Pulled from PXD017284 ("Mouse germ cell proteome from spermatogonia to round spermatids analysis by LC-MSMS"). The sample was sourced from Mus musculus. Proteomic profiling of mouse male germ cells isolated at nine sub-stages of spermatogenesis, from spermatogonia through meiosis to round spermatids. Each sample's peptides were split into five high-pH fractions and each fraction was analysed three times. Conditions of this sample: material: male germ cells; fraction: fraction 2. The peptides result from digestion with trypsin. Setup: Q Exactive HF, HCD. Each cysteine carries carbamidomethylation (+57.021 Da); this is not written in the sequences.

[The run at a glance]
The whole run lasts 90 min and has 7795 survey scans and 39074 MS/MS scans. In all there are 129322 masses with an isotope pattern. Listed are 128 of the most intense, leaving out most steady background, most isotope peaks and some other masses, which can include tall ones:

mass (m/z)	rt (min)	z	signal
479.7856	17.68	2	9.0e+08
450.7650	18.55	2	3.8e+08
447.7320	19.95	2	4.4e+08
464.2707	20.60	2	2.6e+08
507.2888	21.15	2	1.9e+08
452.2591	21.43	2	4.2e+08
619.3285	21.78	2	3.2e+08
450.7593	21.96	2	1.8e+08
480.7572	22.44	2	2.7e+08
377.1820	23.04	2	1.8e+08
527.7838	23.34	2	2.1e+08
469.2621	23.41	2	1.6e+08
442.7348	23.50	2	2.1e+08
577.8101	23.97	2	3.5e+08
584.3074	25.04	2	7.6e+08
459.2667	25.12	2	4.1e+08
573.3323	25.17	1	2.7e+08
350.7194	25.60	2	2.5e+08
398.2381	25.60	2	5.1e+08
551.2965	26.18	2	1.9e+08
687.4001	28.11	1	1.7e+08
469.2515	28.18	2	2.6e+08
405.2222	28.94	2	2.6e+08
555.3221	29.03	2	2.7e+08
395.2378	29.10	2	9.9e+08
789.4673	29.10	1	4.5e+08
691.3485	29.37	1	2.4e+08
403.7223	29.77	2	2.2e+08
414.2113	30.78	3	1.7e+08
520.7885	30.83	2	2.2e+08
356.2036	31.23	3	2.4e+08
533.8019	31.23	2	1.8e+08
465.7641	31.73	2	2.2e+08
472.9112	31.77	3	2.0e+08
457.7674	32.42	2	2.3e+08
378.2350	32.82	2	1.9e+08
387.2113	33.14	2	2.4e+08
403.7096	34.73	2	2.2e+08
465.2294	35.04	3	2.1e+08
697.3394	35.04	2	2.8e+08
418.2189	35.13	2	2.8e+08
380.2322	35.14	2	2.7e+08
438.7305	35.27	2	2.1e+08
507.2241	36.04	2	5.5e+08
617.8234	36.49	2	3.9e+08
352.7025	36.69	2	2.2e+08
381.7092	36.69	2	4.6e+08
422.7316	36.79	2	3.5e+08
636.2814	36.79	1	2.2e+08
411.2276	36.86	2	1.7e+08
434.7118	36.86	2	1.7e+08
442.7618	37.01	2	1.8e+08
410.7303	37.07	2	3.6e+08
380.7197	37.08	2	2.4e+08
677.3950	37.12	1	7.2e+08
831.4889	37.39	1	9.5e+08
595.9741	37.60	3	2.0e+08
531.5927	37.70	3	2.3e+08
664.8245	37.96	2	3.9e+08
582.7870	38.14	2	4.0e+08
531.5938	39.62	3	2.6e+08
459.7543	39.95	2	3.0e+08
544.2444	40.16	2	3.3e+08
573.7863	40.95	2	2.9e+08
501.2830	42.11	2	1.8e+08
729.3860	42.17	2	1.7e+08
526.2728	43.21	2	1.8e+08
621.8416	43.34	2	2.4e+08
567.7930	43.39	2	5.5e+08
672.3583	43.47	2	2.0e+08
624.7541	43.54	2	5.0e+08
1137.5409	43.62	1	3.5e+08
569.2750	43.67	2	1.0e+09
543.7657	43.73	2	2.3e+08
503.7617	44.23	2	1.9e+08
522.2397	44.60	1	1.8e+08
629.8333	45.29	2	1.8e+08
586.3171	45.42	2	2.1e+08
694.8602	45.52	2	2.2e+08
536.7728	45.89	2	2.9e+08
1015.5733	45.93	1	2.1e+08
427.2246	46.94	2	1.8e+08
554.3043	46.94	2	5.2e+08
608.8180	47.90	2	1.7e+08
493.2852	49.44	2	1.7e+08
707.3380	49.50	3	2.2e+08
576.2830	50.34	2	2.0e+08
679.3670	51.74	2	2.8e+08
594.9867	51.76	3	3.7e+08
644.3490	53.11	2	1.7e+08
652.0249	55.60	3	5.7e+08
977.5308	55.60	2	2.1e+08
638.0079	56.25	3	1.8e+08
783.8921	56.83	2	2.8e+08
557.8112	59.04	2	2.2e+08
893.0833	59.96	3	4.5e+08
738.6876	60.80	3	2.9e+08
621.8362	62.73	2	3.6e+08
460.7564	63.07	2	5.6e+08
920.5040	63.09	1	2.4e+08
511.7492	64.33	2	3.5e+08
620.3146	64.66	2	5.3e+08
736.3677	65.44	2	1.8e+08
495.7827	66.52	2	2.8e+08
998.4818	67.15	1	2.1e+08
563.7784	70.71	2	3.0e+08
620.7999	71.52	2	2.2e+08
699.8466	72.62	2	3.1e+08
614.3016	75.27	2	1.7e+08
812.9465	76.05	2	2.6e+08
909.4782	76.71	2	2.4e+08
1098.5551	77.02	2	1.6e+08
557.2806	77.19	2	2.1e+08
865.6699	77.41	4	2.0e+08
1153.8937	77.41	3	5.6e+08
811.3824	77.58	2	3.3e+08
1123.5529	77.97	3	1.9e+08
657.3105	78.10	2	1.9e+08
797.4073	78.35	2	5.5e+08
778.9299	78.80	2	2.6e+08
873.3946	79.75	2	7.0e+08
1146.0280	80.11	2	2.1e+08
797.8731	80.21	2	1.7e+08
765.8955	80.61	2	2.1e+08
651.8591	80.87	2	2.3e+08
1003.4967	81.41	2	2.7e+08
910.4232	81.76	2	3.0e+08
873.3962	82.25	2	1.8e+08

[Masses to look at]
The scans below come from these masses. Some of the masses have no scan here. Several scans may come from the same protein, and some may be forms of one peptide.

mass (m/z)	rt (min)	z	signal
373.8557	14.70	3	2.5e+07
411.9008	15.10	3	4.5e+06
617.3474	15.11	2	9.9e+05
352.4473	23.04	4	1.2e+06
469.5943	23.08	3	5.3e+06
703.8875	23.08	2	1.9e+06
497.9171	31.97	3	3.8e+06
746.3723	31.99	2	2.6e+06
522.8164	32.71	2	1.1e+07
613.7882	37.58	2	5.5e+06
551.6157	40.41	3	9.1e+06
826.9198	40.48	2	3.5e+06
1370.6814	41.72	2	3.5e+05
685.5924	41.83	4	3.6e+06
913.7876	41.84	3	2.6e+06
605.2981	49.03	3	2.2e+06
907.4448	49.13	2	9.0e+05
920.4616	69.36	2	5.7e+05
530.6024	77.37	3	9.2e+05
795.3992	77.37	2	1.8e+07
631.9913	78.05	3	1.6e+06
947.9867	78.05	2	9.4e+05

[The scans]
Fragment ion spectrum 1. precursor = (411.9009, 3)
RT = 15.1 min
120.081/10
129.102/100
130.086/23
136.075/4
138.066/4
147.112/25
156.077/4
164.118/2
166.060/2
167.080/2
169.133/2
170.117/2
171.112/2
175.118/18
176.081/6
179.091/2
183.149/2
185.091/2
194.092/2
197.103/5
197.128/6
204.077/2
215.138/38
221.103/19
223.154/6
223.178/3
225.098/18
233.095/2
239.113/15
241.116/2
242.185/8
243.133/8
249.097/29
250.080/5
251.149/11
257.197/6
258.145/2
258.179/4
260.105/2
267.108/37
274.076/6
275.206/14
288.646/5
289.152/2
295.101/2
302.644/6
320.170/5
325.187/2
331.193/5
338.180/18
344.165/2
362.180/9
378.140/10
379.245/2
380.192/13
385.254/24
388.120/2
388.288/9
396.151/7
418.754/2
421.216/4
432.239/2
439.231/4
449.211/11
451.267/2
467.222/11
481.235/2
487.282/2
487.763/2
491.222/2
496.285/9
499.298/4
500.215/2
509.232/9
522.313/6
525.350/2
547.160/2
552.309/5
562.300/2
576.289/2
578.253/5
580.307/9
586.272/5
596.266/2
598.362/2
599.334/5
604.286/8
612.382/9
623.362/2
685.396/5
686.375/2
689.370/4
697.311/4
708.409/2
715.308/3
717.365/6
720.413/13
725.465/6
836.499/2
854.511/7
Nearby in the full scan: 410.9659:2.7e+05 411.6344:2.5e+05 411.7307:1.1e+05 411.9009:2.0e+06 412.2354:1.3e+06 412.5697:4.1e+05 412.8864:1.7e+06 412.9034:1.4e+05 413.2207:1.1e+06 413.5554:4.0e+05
Matched peaks: y1-H2O 129.102 | y1-NH3 130.086 | y1 147.112 | a2 215.138 | b2 243.133 | y2-H2O 257.197 | y2-NH3 258.179 | y2 275.206 | ISH-H2O internal 320.170 | y8+++ 331.193 | ISH internal 338.180 | b3-H2O 362.180 | EHE-H2O internal 378.140 | HLK internal 379.245 | b3 380.192 | y3 388.288 | EHE internal 396.151 | y7-H2O++ 418.754 | ISHL internal 451.267 | HEIS internal 467.222 | a4 481.235 | y8-H2O++ 487.282 | b4-H2O 491.222 | y8++ 496.285 | b4 509.232 | y4 525.350 | y5 612.382 | y6 725.465 | y7-H2O 836.499 | y7 854.511
Possible peptides:
* LEHEISHLKK | 0.99
Source protein: Nucleoprotein TPR (Tpr, F6ZDS4)
Further peaks fit a co-eluting peptide: HSVPQVR/2 at m/z 411.73, with y1 175.118 | b2 225.098 | b4 421.216 | y4 499.298 | y5 598.362 | y6 685.396

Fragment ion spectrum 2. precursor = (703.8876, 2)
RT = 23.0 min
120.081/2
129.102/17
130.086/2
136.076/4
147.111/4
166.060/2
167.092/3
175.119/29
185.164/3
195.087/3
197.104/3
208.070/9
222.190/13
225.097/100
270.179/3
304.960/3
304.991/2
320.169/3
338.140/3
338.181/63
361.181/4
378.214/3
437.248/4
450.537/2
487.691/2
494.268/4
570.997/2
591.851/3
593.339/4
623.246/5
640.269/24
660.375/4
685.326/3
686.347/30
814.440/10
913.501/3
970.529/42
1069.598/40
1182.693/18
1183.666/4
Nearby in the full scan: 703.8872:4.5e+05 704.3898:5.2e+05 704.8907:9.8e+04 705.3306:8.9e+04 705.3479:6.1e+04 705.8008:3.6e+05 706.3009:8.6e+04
Matched peaks: y1 175.119 | a2 197.104 | b2 225.097 | LVG internal 270.179 | b3-H2O 320.169 | b3 338.181 | y3 361.181 | b4 437.248 | b5 494.268 | y11++ 591.851 | b6 593.339 | y12++ 660.375 | y6 686.347 | y7 814.440 | y8 913.501 | y9 970.529 | y10 1069.598 | y11 1182.693
Possible peptides:
* SHLVGVKPVEADR | 0.99
Source protein: Protein transport protein Sec16A (Sec16a, E9QAT4)

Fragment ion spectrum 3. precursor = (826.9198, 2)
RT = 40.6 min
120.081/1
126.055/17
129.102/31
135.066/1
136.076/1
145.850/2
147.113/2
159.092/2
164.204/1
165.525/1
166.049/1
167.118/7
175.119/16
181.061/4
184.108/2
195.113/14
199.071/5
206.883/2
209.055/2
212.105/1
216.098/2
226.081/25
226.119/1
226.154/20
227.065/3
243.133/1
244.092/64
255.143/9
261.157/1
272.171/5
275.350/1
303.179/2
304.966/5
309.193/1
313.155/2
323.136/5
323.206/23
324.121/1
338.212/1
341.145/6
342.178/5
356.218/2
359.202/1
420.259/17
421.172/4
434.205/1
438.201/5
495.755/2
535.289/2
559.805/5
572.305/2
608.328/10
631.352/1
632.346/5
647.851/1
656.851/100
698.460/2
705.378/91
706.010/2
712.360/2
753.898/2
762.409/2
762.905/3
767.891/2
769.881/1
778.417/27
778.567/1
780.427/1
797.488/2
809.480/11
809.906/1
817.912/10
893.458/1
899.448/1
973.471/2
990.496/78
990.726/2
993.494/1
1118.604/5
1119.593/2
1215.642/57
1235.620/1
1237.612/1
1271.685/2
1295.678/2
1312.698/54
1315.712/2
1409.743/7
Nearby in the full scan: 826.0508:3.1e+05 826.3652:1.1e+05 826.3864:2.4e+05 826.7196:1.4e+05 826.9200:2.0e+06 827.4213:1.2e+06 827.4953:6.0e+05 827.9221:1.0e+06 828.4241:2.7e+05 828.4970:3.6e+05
Matched peaks: Imm-F 120.081 | PP-CO internal 167.118 | y1 175.119 | NP-CO internal 184.108 | PP internal 195.113 | NP internal 212.105 | a2 216.098 | b2-H2O 226.081 | PK internal 226.154 | b2-NH3 227.065 | b2 244.092 | y2 303.179 | a3 313.155 | b3-H2O 323.136 | PPK internal 323.206 | b3-NH3 324.121 | b3 341.145 | PPPK internal 420.259 | b4-NH3 421.172 | b4 438.201 | y8++ 495.755 | PPKPD internal 535.289 | y9++ 559.805 | y10++ 608.328 | y5 631.352 | y11-H2O++ 647.851 | y11++ 656.851 | y12++ 705.378 | y13-NH3++ 753.898 | y13++ 762.409 | y13++ 13C 762.905 | y6 778.417 | p-H2O++ 817.912 | y7 893.458 | y8-NH3 973.471 | y8 990.496 | y9 1118.604 | y10 1215.642 | y11-NH3 1295.678 | y11 1312.698 | y12 1409.743
Possible peptides:
* ENPPPKPDFSQLQR | 0.99
Source protein: Histone chaperone ASF1B (Asf1b, Q9DAP7)

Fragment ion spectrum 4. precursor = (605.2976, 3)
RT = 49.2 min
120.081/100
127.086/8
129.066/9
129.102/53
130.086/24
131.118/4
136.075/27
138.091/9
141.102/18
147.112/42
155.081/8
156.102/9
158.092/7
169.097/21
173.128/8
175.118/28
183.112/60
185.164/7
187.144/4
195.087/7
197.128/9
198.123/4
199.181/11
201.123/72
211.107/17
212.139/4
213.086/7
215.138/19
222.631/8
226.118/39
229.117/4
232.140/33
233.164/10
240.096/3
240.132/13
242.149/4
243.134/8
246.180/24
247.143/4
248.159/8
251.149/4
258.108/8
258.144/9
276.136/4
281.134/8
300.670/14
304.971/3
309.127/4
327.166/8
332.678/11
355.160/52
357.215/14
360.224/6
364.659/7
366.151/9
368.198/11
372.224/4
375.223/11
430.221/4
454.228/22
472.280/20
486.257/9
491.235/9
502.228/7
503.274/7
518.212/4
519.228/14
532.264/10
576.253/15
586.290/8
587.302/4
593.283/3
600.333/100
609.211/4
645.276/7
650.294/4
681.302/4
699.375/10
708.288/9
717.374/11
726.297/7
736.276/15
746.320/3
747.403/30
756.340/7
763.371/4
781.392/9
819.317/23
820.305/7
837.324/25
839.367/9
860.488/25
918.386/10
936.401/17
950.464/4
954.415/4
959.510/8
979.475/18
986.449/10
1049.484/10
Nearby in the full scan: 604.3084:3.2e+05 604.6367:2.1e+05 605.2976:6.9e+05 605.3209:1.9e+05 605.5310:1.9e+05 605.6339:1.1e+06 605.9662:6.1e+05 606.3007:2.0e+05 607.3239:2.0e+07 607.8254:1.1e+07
Matched peaks: Imm-F 120.081 | y1-H2O 129.102 | y1-NH3 130.086 | y1 147.112 | GH internal 195.087 | PQ-CO internal 198.123 | a2 201.123 | b2-H2O 211.107 | PQ internal 226.118 | b2 229.117 | QE-H2O internal 240.096 | y2 246.180 | QE internal 258.108 | a3 258.144 | y5++ 300.670 | GGGH internal 309.127 | PQE internal 355.160 | y3-H2O 357.215 | y3 375.223 | PQEV internal 454.228 | y4-NH3 486.257 | FPQE internal 502.228 | y4 503.274 | b6-H2O 519.228 | b7-H2O 576.253 | y5 600.333 | b8-H2O 736.276 | y6 747.403 | b9-H2O 837.324 | y7 860.488 | b10-H2O 936.401 | b10 954.415 | b11-H2O 1049.484
Possible peptides:
* EVGGGHGCTVLFPQEVK | 0.99
Source protein: Protein lin-28 homolog B (Lin28b, Q45KJ6)

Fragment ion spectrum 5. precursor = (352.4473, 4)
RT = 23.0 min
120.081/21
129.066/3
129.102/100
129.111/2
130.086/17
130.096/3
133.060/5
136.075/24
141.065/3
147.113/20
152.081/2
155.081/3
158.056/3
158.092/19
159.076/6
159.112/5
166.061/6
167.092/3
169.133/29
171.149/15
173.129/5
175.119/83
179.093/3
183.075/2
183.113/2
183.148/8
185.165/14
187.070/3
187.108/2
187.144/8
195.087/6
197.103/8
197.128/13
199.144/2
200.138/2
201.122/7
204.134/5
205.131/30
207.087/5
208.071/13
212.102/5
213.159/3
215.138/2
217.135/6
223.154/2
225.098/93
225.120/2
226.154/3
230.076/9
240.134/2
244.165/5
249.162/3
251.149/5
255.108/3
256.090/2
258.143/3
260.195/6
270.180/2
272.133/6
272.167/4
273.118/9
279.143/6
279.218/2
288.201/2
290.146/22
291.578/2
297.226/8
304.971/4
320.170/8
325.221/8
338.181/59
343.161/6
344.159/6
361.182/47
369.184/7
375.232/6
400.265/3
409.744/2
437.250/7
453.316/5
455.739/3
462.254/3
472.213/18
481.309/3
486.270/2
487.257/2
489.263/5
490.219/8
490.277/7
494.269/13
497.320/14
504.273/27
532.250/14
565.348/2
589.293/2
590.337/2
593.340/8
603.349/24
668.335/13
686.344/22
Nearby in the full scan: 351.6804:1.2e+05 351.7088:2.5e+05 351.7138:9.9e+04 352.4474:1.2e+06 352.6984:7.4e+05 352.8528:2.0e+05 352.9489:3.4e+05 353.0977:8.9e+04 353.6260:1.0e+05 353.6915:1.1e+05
Same neutral mass as scan 2, at another charge and at about the same time. Recurring here: that scan's b2, b3, b4, b5, b6, y1, y3 and y6.
Matched peaks: Imm-R 129.111 | y1-NH3 158.092 | AD-CO internal 159.076 | PV-CO internal 169.133 | y1 175.119 | LV-CO internal 185.165 | AD internal 187.070 | a2 197.103 | PV internal 197.128 | b2-H2O 207.087 | LV internal 213.159 | HL-CO internal 223.154 | b2 225.098 | KP internal 226.154 | HL internal 251.149 | LVG internal 270.180 | y2-H2O 272.133 | y2-NH3 273.118 | y2 290.146 | b3-H2O 320.170 | VKP internal 325.221 | b3 338.181 | y3-NH3 344.159 | y3 361.182 | b8++ 409.744 | b4 437.250 | y4-H2O 472.213 | y4 490.219 | b5 494.269 | a6 565.348 | y5 589.293 | b6 593.340 | y6-H2O 668.335 | y6 686.344
Possible peptides:
* SHLVGVKPVEADR | 0.99
Source protein: Protein transport protein Sec16A (Sec16a, E9QAT4)

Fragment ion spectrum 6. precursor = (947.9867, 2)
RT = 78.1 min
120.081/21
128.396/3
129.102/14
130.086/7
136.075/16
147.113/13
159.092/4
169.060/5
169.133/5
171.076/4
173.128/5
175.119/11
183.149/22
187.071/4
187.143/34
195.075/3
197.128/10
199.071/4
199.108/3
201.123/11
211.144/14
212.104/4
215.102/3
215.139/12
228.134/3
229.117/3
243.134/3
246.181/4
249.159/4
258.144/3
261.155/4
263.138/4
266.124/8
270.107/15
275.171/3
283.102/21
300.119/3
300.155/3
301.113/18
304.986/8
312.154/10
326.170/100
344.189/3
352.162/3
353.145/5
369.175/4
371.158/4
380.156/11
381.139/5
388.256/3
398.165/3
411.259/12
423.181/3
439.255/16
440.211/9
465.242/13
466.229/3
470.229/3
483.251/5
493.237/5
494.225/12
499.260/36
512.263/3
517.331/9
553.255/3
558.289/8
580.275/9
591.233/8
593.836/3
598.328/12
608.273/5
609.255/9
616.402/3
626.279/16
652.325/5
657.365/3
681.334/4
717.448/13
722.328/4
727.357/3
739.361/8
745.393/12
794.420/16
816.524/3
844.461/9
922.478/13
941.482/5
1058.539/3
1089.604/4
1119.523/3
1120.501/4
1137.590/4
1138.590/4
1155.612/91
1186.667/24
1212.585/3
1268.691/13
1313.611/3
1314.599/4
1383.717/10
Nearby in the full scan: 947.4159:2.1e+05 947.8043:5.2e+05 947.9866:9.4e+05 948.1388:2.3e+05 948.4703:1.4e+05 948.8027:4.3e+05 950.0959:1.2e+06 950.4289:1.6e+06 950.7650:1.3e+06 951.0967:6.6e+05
Matched peaks: Imm-F 120.081 | y1-H2O 129.102 | y1-NH3 130.086 | y1 147.113 | b2-H2O 169.060 | b2 187.071 | b3-H2O 283.102 | b3 301.113 | PVD internal 312.154 | PLD internal 326.170 | y3-H2O 344.189 | b4-H2O 380.156 | b4-NH3 381.139 | b4 398.165 | PLDI internal 439.255 | NPLD internal 440.211 | b5-H2O 493.237 | b5-NH3 494.225 | y4 499.260 | FVHQ internal 512.263 | PVDVF internal 558.289 | y5 598.328 | b6-H2O 608.273 | b6-NH3 609.255 | b6 626.279 | b7-NH3 722.328 | b7 739.361 | y6 745.393 | y7 844.461 | y8-H2O 941.482 | y10-H2O 1137.590 | y10-NH3 1138.590 | y10 1155.612 | y11 1268.691 | y12 1383.717
Possible peptides:
* EGNPLDIPVDVFVHQSK with an M+1 precursor | 0.98
Source protein: Protein lin-28 homolog B (Lin28b, Q45KJ6)

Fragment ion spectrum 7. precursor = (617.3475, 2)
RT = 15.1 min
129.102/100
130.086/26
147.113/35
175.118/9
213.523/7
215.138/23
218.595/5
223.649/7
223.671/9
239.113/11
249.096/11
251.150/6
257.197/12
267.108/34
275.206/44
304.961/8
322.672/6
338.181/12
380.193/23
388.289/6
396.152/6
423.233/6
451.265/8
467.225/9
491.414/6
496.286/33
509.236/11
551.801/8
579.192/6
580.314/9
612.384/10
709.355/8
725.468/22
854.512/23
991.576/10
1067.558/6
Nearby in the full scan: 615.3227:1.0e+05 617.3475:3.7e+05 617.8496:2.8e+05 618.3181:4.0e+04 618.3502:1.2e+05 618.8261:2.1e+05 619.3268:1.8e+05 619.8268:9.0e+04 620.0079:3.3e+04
Same neutral mass as scan 1, in a different charge state and at about the same time. The peaks in common include scan 1's b4, y1, y2, y3, y5, y6, y7 and y8++.
Matched peaks: y1-H2O 129.102 | y1-NH3 130.086 | y1 147.113 | a2 215.138 | EH-CO internal 239.113 | EH-H2O internal 249.096 | HL internal 251.150 | y2-H2O 257.197 | EH internal 267.108 | y2 275.206 | ISH internal 338.181 | b3 380.193 | y3 388.289 | EHE internal 396.152 | ISHL internal 451.265 | HEIS internal 467.225 | y8++ 496.286 | b4 509.236 | y9-H2O++ 551.801 | y5 612.384 | b6 709.355 | y6 725.468 | y7 854.512 | y8 991.576
Possible peptides:
* LEHEISHLKK | 0.99
Source protein: Nucleoprotein TPR (Tpr, F6ZDS4)

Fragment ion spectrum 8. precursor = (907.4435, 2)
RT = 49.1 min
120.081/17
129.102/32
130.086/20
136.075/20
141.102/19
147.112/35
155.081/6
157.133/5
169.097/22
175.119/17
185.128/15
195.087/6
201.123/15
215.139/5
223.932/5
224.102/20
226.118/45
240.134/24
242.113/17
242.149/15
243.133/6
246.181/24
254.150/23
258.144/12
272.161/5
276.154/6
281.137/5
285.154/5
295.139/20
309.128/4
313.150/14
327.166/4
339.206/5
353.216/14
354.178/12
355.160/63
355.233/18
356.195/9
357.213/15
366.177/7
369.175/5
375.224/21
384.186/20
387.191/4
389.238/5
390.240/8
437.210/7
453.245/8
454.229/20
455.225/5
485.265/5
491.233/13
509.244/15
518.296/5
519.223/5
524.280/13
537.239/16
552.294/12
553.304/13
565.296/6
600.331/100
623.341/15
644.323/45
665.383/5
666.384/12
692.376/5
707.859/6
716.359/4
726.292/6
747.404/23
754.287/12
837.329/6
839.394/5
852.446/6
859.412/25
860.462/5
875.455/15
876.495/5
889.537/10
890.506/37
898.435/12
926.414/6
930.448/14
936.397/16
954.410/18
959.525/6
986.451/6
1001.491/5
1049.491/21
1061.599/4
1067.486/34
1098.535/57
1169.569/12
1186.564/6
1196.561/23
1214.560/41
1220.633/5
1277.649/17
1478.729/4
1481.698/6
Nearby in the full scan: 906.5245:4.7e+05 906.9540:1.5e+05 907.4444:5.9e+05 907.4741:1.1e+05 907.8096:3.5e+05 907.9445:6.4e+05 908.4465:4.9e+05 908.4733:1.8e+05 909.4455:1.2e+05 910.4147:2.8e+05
The same neutral mass as scan 4, at another charge and at about the same time. Recurring here: that scan's b10, y1, y2, y3, y5 and y6.
Matched peaks: Imm-F 120.081 | y1-H2O 129.102 | y1-NH3 130.086 | y1 147.112 | a2 201.123 | y2 246.181 | a3 258.144 | GGGH internal 309.128 | PQE internal 355.160 | y3-H2O 357.213 | y3 375.224 | PQEV internal 454.229 | y4-H2O 485.265 | a6 509.244 | b6-H2O 519.223 | b6 537.239 | y5 600.331 | y12++ 707.859 | a8 726.292 | y6 747.404 | b8 754.287 | b9-H2O 837.329 | p-H2O++ 898.435 | a10 926.414 | b10-H2O 936.397 | b10 954.410 | b11-H2O 1049.491 | b11 1067.486 | a12 1186.564 | b12-H2O 1196.561 | b12 1214.560 | y10 1220.633 | y11 1277.649
Possible peptides:
* EVGGGHGCTVLFPQEVK | 0.99
Source protein: Protein lin-28 homolog B (Lin28b, Q45KJ6)

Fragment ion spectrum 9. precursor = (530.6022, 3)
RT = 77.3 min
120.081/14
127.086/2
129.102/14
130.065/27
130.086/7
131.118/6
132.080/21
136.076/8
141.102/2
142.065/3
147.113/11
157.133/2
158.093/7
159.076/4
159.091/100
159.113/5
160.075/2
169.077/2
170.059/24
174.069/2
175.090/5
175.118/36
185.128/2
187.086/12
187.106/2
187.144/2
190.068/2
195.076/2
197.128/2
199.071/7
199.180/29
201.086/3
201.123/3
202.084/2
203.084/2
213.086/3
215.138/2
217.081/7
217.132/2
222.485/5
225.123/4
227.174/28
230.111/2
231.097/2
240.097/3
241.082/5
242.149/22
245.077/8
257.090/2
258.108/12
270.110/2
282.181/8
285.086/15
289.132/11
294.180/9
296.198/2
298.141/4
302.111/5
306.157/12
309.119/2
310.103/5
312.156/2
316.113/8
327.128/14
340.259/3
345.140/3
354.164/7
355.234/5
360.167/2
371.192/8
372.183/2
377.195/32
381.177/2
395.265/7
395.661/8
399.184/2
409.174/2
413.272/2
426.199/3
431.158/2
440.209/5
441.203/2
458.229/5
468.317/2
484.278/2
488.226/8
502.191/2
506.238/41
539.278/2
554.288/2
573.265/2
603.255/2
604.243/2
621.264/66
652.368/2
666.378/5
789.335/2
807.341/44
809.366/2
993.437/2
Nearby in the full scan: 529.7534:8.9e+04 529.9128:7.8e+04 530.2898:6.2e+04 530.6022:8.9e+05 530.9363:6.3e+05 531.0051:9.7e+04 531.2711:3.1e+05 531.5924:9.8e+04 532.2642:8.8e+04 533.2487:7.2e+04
Matched peaks: y1-NH3 158.093 | Imm-W 159.091 | SV-CO internal 159.113 | AM-CO internal 175.090 | y1 175.118 | SV internal 187.106 | ES-H2O internal 199.071 | a2 199.180 | EA internal 201.086 | AM internal 203.084 | ES internal 217.081 | b2 227.174 | QE-CO internal 230.111 | QE-H2O internal 240.097 | IQ internal 242.149 | DE internal 245.077 | QE internal 258.108 | y2-NH3 289.132 | WD internal 302.111 | y2 306.157 | DEA internal 316.113 | QES-H2O internal 327.128 | b3 340.259 | QES internal 345.140 | LIQ internal 355.234 | y3-NH3 360.167 | IQE internal 371.192 | y3 377.195 | y6-NH3++ 395.661 | WDE internal 431.158 | b4 468.317 | LIQE internal 484.278 | y4-H2O 488.226 | WDEA internal 502.191 | y4 506.238 | y5-H2O 603.255 | y5-NH3 604.243 | y5 621.264 | b6-H2O 666.378 | y6-H2O 789.335 | y6 807.341 | y8 993.437
Possible peptides:
* LLIQESVWDEAMR | 0.99
Source protein: Aldehyde dehydrogenase family 16 member A1 (Aldh16a1, Q571I9)

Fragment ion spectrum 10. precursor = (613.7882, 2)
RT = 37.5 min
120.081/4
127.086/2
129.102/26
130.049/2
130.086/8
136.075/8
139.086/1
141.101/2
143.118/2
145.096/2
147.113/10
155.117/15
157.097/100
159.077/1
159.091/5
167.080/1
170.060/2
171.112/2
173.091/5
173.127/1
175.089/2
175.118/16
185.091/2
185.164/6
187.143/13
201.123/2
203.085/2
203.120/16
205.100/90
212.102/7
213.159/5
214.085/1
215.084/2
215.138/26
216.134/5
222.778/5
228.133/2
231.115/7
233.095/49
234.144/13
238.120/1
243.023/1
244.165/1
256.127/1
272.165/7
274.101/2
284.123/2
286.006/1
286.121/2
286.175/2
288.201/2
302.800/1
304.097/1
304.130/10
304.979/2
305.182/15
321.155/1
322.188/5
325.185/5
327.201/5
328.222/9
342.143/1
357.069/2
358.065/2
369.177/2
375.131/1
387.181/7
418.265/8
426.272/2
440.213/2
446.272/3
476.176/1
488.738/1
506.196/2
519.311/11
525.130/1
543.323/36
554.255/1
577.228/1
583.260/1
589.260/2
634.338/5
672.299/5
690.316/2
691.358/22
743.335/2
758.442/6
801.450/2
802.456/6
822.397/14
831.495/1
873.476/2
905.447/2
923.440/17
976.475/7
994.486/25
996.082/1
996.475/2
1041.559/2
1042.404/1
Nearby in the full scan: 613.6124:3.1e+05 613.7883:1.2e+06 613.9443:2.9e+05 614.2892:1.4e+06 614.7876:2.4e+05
Matched peaks: y1-H2O 129.102 | y1-NH3 130.086 | AT-CO internal 145.096 | y1 147.113 | AS internal 159.077 | AT internal 173.091 | MA-CO internal 175.089 | TL-CO internal 187.143 | MA internal 203.085 | a2 205.100 | b2-H2O 215.084 | TL internal 215.138 | y2-H2O 216.134 | b2 233.095 | y2 234.144 | GDT internal 274.101 | b3-H2O 286.121 | TLA internal 286.175 | MGD internal 304.097 | b3 304.130 | y3 305.182 | y4 418.265 | y10-H2O++ 488.738 | y5 519.311 | y11-H2O++ 554.255 | y6 634.338 | y7 691.358 | y8 822.397 | y9-H2O 905.447 | y9 923.440 | y10-H2O 976.475 | y10 994.486
Possible peptides:
* TMATMGDTLASK | 0.99
Source protein: Protein transport protein Sec16A (Sec16a, E9QAT4)

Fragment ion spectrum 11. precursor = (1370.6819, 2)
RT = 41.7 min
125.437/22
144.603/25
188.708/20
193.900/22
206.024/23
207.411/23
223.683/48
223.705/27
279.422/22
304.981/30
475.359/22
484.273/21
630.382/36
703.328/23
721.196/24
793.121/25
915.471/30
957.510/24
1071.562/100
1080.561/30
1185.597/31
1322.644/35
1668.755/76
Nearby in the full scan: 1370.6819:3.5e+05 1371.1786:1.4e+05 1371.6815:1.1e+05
Matched peaks: PATLT internal 484.273 | y6 630.382 | b6 703.328 | b8 915.471 | y10 1071.562 | y11 1185.597 | y12 1322.644
Possible peptides:
* SKDKEDLVCSAALHNPQESPATLTK with an M+1 precursor | 0.90
Source protein: Reticulon-4 (Rtn4, Q99P72)

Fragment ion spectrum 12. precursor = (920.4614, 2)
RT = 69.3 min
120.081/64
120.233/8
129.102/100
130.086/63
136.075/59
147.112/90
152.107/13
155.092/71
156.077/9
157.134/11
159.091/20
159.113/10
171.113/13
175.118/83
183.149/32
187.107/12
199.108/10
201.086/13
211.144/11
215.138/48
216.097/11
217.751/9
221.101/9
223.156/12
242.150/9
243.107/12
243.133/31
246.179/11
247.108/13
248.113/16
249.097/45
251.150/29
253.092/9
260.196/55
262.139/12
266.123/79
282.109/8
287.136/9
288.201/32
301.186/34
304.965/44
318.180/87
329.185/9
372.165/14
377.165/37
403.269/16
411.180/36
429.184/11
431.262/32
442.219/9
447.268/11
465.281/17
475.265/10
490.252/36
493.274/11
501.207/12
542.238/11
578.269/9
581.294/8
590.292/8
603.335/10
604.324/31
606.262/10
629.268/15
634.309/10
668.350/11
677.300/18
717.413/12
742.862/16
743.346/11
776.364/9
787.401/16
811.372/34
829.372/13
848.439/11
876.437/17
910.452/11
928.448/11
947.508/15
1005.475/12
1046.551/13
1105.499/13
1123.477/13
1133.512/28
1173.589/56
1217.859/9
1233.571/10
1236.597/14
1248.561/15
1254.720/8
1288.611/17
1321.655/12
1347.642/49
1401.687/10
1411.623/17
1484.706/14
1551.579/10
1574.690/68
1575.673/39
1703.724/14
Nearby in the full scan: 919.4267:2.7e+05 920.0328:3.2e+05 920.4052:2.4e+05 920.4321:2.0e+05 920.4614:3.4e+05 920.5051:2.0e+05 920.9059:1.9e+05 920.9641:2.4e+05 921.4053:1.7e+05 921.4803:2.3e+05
Matched peaks: y1-H2O 129.102 | y1-NH3 130.086 | y1 147.112 | Imm-W 159.091 | a2 215.138 | b2 243.133 | y2 260.196 | a4 465.281 | b4-H2O 475.265 | b4 493.274 | b5-H2O 590.292 | y5 604.324 | y6 717.413 | y12++ 742.862 | b9-H2O 1105.499 | b10 1236.597 | y11 1347.642 | y12 1484.706
Possible peptides:
* ELLHN(deam)QNSWLNTELK | 0.75
* ELLHNQN(deam)SWLNTELK | 0.20
Source protein: Nucleoprotein TPR (Tpr, F6ZDS4)

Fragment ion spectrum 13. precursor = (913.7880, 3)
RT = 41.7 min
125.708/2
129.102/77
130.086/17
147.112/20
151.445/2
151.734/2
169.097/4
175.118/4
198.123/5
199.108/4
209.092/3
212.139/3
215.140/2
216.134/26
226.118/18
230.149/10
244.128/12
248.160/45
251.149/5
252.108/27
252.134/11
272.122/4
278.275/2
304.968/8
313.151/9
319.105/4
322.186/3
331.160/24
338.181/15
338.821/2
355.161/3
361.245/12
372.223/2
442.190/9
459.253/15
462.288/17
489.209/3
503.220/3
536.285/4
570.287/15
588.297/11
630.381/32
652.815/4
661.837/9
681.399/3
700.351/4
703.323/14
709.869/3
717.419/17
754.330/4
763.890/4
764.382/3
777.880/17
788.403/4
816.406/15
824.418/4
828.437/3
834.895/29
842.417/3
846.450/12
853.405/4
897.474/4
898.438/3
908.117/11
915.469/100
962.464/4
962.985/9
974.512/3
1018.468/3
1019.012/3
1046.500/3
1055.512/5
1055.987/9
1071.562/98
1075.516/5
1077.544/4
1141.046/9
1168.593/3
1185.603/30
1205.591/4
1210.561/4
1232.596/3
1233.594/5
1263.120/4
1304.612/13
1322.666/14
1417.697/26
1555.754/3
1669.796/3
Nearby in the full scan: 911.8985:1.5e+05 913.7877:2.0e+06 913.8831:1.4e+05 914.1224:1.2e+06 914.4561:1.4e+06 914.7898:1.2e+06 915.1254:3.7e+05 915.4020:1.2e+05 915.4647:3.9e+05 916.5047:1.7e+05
Matched peaks: y1-H2O 129.102 | y1-NH3 130.086 | y1 147.112 | PA internal 169.097 | b2-H2O 198.123 | b2-NH3 199.108 | TL internal 215.140 | b2 216.134 | PQ internal 226.118 | y2-H2O 230.149 | KD internal 244.128 | y2 248.160 | LH internal 251.149 | HN internal 252.108 | b3-H2O 313.151 | CSA internal 319.105 | ALH internal 322.186 | b3 331.160 | PQE internal 355.161 | y3 361.245 | KDK internal 372.223 | PQES internal 442.190 | b4 459.253 | y4 462.288 | y10++ 536.285 | b5-H2O 570.287 | b5 588.297 | y6 630.381 | b12++ 652.815 | y12++ 661.837 | b13-H2O++ 700.351 | b6 703.323 | y13-NH3++ 709.869 | y7 717.419 | b14++ 777.880 | b7 816.406 | y16-NH3++ 824.418 | y8-H2O 828.437 | b15++ 834.895 | y8 846.450 | b8-H2O 897.474 | b8-NH3 898.438 | p-NH3+++ 908.117 | b8 915.469 | y9 974.512 | y19++ 1019.012 | b19-H2O++ 1046.500 | y10 1071.562 | b9 1075.516 | y21++ 1141.046 | y11-NH3 1168.593 | y11 1185.603 | b12 1304.612 | y12 1322.666 | b13 1417.697
Possible peptides:
* SKDKEDLVCSAALHNPQESPATLTK | 0.99
Source protein: Reticulon-4 (Rtn4, Q99P72)

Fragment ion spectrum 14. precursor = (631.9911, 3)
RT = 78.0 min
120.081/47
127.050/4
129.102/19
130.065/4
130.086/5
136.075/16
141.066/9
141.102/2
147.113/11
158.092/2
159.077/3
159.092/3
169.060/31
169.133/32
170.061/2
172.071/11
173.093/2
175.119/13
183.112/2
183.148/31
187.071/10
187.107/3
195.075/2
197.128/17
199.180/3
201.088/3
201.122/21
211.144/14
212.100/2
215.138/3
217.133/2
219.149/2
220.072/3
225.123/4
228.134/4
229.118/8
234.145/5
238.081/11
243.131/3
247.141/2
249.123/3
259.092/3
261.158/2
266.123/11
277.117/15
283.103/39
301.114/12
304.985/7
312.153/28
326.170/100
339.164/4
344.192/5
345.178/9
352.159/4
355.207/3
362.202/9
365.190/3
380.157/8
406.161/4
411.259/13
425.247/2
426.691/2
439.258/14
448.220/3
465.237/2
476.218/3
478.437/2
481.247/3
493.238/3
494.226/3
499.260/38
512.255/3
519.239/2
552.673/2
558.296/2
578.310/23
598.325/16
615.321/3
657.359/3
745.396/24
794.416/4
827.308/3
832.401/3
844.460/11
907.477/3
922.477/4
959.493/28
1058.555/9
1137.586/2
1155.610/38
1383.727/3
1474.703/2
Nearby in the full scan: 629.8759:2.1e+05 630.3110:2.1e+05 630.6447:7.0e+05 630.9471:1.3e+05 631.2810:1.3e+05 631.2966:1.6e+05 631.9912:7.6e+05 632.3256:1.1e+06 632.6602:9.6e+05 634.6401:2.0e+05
Matched peaks: Imm-F 120.081 | y1-H2O 129.102 | y1-NH3 130.086 | y1 147.113 | a2 159.077 | b2-H2O 169.060 | PV-CO internal 169.133 | GN internal 172.071 | y3-NH3++ 173.093 | PL-CO internal 183.148 | b2 187.071 | PV internal 197.128 | LD-CO internal 201.122 | PL internal 211.144 | VF-CO internal 219.149 | LD internal 229.118 | y2 234.145 | VF internal 247.141 | HQ internal 266.123 | b3-H2O 283.103 | b3 301.114 | PVD internal 312.153 | PLD internal 326.170 | y3-H2O 344.192 | y3-NH3 345.178 | y3 362.202 | VHQ internal 365.190 | b4-H2O 380.157 | y4-H2O 481.247 | b5-H2O 493.238 | b5-NH3 494.226 | y4 499.260 | y10++ 578.310 | y5 598.325 | PVDVFV internal 657.359 | y6 745.396 | y7 844.460 | y8 959.493 | y9 1058.555 | y10-H2O 1137.586 | y10 1155.610 | y12 1383.727
Possible peptides:
* EGNPLDIPVDVFVHQSK | 0.99
Source protein: Protein lin-28 homolog B (Lin28b, Q45KJ6)

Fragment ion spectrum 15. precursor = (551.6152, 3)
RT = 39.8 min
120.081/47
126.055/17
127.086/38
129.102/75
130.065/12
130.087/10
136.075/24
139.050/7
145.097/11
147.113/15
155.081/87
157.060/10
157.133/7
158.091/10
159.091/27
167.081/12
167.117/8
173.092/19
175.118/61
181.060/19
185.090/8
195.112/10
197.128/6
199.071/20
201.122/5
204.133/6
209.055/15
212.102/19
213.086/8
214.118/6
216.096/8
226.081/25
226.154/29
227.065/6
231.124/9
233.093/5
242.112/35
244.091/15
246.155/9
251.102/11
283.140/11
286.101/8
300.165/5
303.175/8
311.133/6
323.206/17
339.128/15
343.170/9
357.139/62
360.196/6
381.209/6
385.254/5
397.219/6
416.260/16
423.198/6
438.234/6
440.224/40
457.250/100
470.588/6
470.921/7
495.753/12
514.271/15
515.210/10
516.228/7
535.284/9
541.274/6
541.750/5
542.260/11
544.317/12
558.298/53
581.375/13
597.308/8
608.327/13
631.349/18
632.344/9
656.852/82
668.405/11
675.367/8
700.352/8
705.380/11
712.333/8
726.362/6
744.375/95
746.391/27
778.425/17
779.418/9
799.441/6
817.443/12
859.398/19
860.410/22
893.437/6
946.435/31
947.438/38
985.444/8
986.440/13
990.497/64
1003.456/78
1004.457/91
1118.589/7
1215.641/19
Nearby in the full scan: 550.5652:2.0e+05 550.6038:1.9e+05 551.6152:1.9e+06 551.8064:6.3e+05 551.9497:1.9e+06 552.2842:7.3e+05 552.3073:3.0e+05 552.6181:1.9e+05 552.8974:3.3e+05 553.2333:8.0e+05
The same neutral mass as scan 3, at another charge. Shared peaks include that scan's y7, y8, y8++, y9, y10, y10++, y11++ and y12++.
Matched peaks: Imm-F 120.081 | y1-NH3 158.091 | y1 175.118 | a2 216.096 | b2-H2O 226.081 | b2-NH3 227.065 | b2 244.091 | y2 303.175 | PPK internal 323.206 | y3 416.260 | y11+++ 438.234 | y12+++ 470.588 | y12+++ 13C 470.921 | y8++ 495.753 | PPKPD internal 535.284 | y4 544.317 | y10++ 608.327 | y5 631.349 | y11++ 656.852 | y12++ 705.380 | y6 778.425 | y7 893.437 | y8 990.497 | y9 1118.589 | y10 1215.641
Possible peptides:
* ENPPPKPDFSQLQR | 0.99
Source protein: Histone chaperone ASF1B (Asf1b, Q9DAP7)

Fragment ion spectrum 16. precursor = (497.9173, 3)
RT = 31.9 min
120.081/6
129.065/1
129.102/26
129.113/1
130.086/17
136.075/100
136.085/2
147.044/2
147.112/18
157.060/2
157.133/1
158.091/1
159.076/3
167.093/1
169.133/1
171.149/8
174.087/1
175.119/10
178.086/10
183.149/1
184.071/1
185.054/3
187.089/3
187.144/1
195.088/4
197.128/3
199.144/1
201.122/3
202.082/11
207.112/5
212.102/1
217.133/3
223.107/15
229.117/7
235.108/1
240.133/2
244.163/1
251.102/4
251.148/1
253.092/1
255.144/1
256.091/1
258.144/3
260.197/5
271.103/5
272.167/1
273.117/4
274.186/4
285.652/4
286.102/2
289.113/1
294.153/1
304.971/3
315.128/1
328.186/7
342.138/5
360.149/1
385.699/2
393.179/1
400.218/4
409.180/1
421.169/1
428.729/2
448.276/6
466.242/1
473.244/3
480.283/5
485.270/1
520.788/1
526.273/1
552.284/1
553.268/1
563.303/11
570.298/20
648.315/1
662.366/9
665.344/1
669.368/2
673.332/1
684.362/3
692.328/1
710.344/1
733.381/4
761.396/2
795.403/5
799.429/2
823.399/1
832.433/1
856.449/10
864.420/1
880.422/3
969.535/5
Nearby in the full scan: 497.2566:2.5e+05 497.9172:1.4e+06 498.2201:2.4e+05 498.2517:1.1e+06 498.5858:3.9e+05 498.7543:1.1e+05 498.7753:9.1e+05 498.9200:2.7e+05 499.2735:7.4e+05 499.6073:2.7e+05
Matched peaks: y1-H2O 129.102 | y1-NH3 130.086 | Imm-Y 136.075 | y1 147.112 | SA internal 159.076 | GH-CO internal 167.093 | SN-CO internal 174.087 | SN-H2O internal 184.071 | GH internal 195.088 | SN internal 202.082 | a2 223.107 | b2 251.102 | y2 260.197 | SNS-H2O internal 271.103 | NSA internal 273.117 | SNS internal 289.113 | SNSA internal 360.149 | y7++ 400.218 | GHVN(deam) internal 409.180 | y8++ 428.729 | y4 448.276 | y9++ 485.270 | y10++ 520.788 | y5 563.303 | y6 662.366 | y7 799.429 | y8 856.449 | y9 969.535
Possible peptides:
* YSNSALGHVN(deam)STIK | 0.99
Source protein: Reticulon-4 (Rtn4, Q99P72)

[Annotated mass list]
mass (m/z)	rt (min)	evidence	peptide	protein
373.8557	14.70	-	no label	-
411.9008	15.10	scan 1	LEHEISHLKK	Tpr
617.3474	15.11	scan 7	LEHEISHLKK	Tpr
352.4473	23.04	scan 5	SHLVGVKPVEADR	Sec16a
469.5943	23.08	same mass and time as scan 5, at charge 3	SHLVGVKPVEADR	Sec16a
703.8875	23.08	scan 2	SHLVGVKPVEADR	Sec16a
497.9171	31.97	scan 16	YSNSALGHVN(deam)STIK	Rtn4
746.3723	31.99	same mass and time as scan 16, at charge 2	YSNSALGHVN(deam)STIK	Rtn4
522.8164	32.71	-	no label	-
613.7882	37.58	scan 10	TMATMGDTLASK	Sec16a
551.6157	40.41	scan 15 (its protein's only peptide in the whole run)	ENPPPKPDFSQLQR	Asf1b (rests on one peptide)
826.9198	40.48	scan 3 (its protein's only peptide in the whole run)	ENPPPKPDFSQLQR	Asf1b (rests on one peptide)
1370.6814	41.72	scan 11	SKDKEDLVCSAALHNPQESPATLTK with an M+1 precursor	Rtn4
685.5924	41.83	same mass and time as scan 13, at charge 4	SKDKEDLVCSAALHNPQESPATLTK	Rtn4
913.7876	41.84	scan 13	SKDKEDLVCSAALHNPQESPATLTK	Rtn4
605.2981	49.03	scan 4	EVGGGHGCTVLFPQEVK	Lin28b
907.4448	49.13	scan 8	EVGGGHGCTVLFPQEVK	Lin28b
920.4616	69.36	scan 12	ELLHN(deam)QNSWLNTELK (site uncertain)	Tpr
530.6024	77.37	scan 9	LLIQESVWDEAMR	Aldh16a1
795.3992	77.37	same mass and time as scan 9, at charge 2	LLIQESVWDEAMR	Aldh16a1
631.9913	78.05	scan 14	EGNPLDIPVDVFVHQSK	Lin28b
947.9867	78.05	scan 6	EGNPLDIPVDVFVHQSK with an M+1 precursor	Lin28b

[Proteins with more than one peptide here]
- Scans 1, 7 and 12: 2 peptides of Nucleoprotein TPR (Tpr, F6ZDS4). These scans cover residues 262-276 and 918-927 of its 2431 residues.
- Scans 2, 5 and 10: 2 peptides of Protein transport protein Sec16A (Sec16a, E9QAT4). These scans cover residues 638-650 and 1737-1748 of its 2357 residues.
- Scans 4, 6, 8 and 14: 2 peptides of Protein lin-28 homolog B (Lin28b, Q45KJ6). These scans cover residues 50-66 and 192-208 of its 247 residues.
- Scans 11, 13 and 16: 2 peptides of Reticulon-4 (Rtn4, Q99P72). These scans cover residues 311-335 and 1061-1074 of its 1162 residues.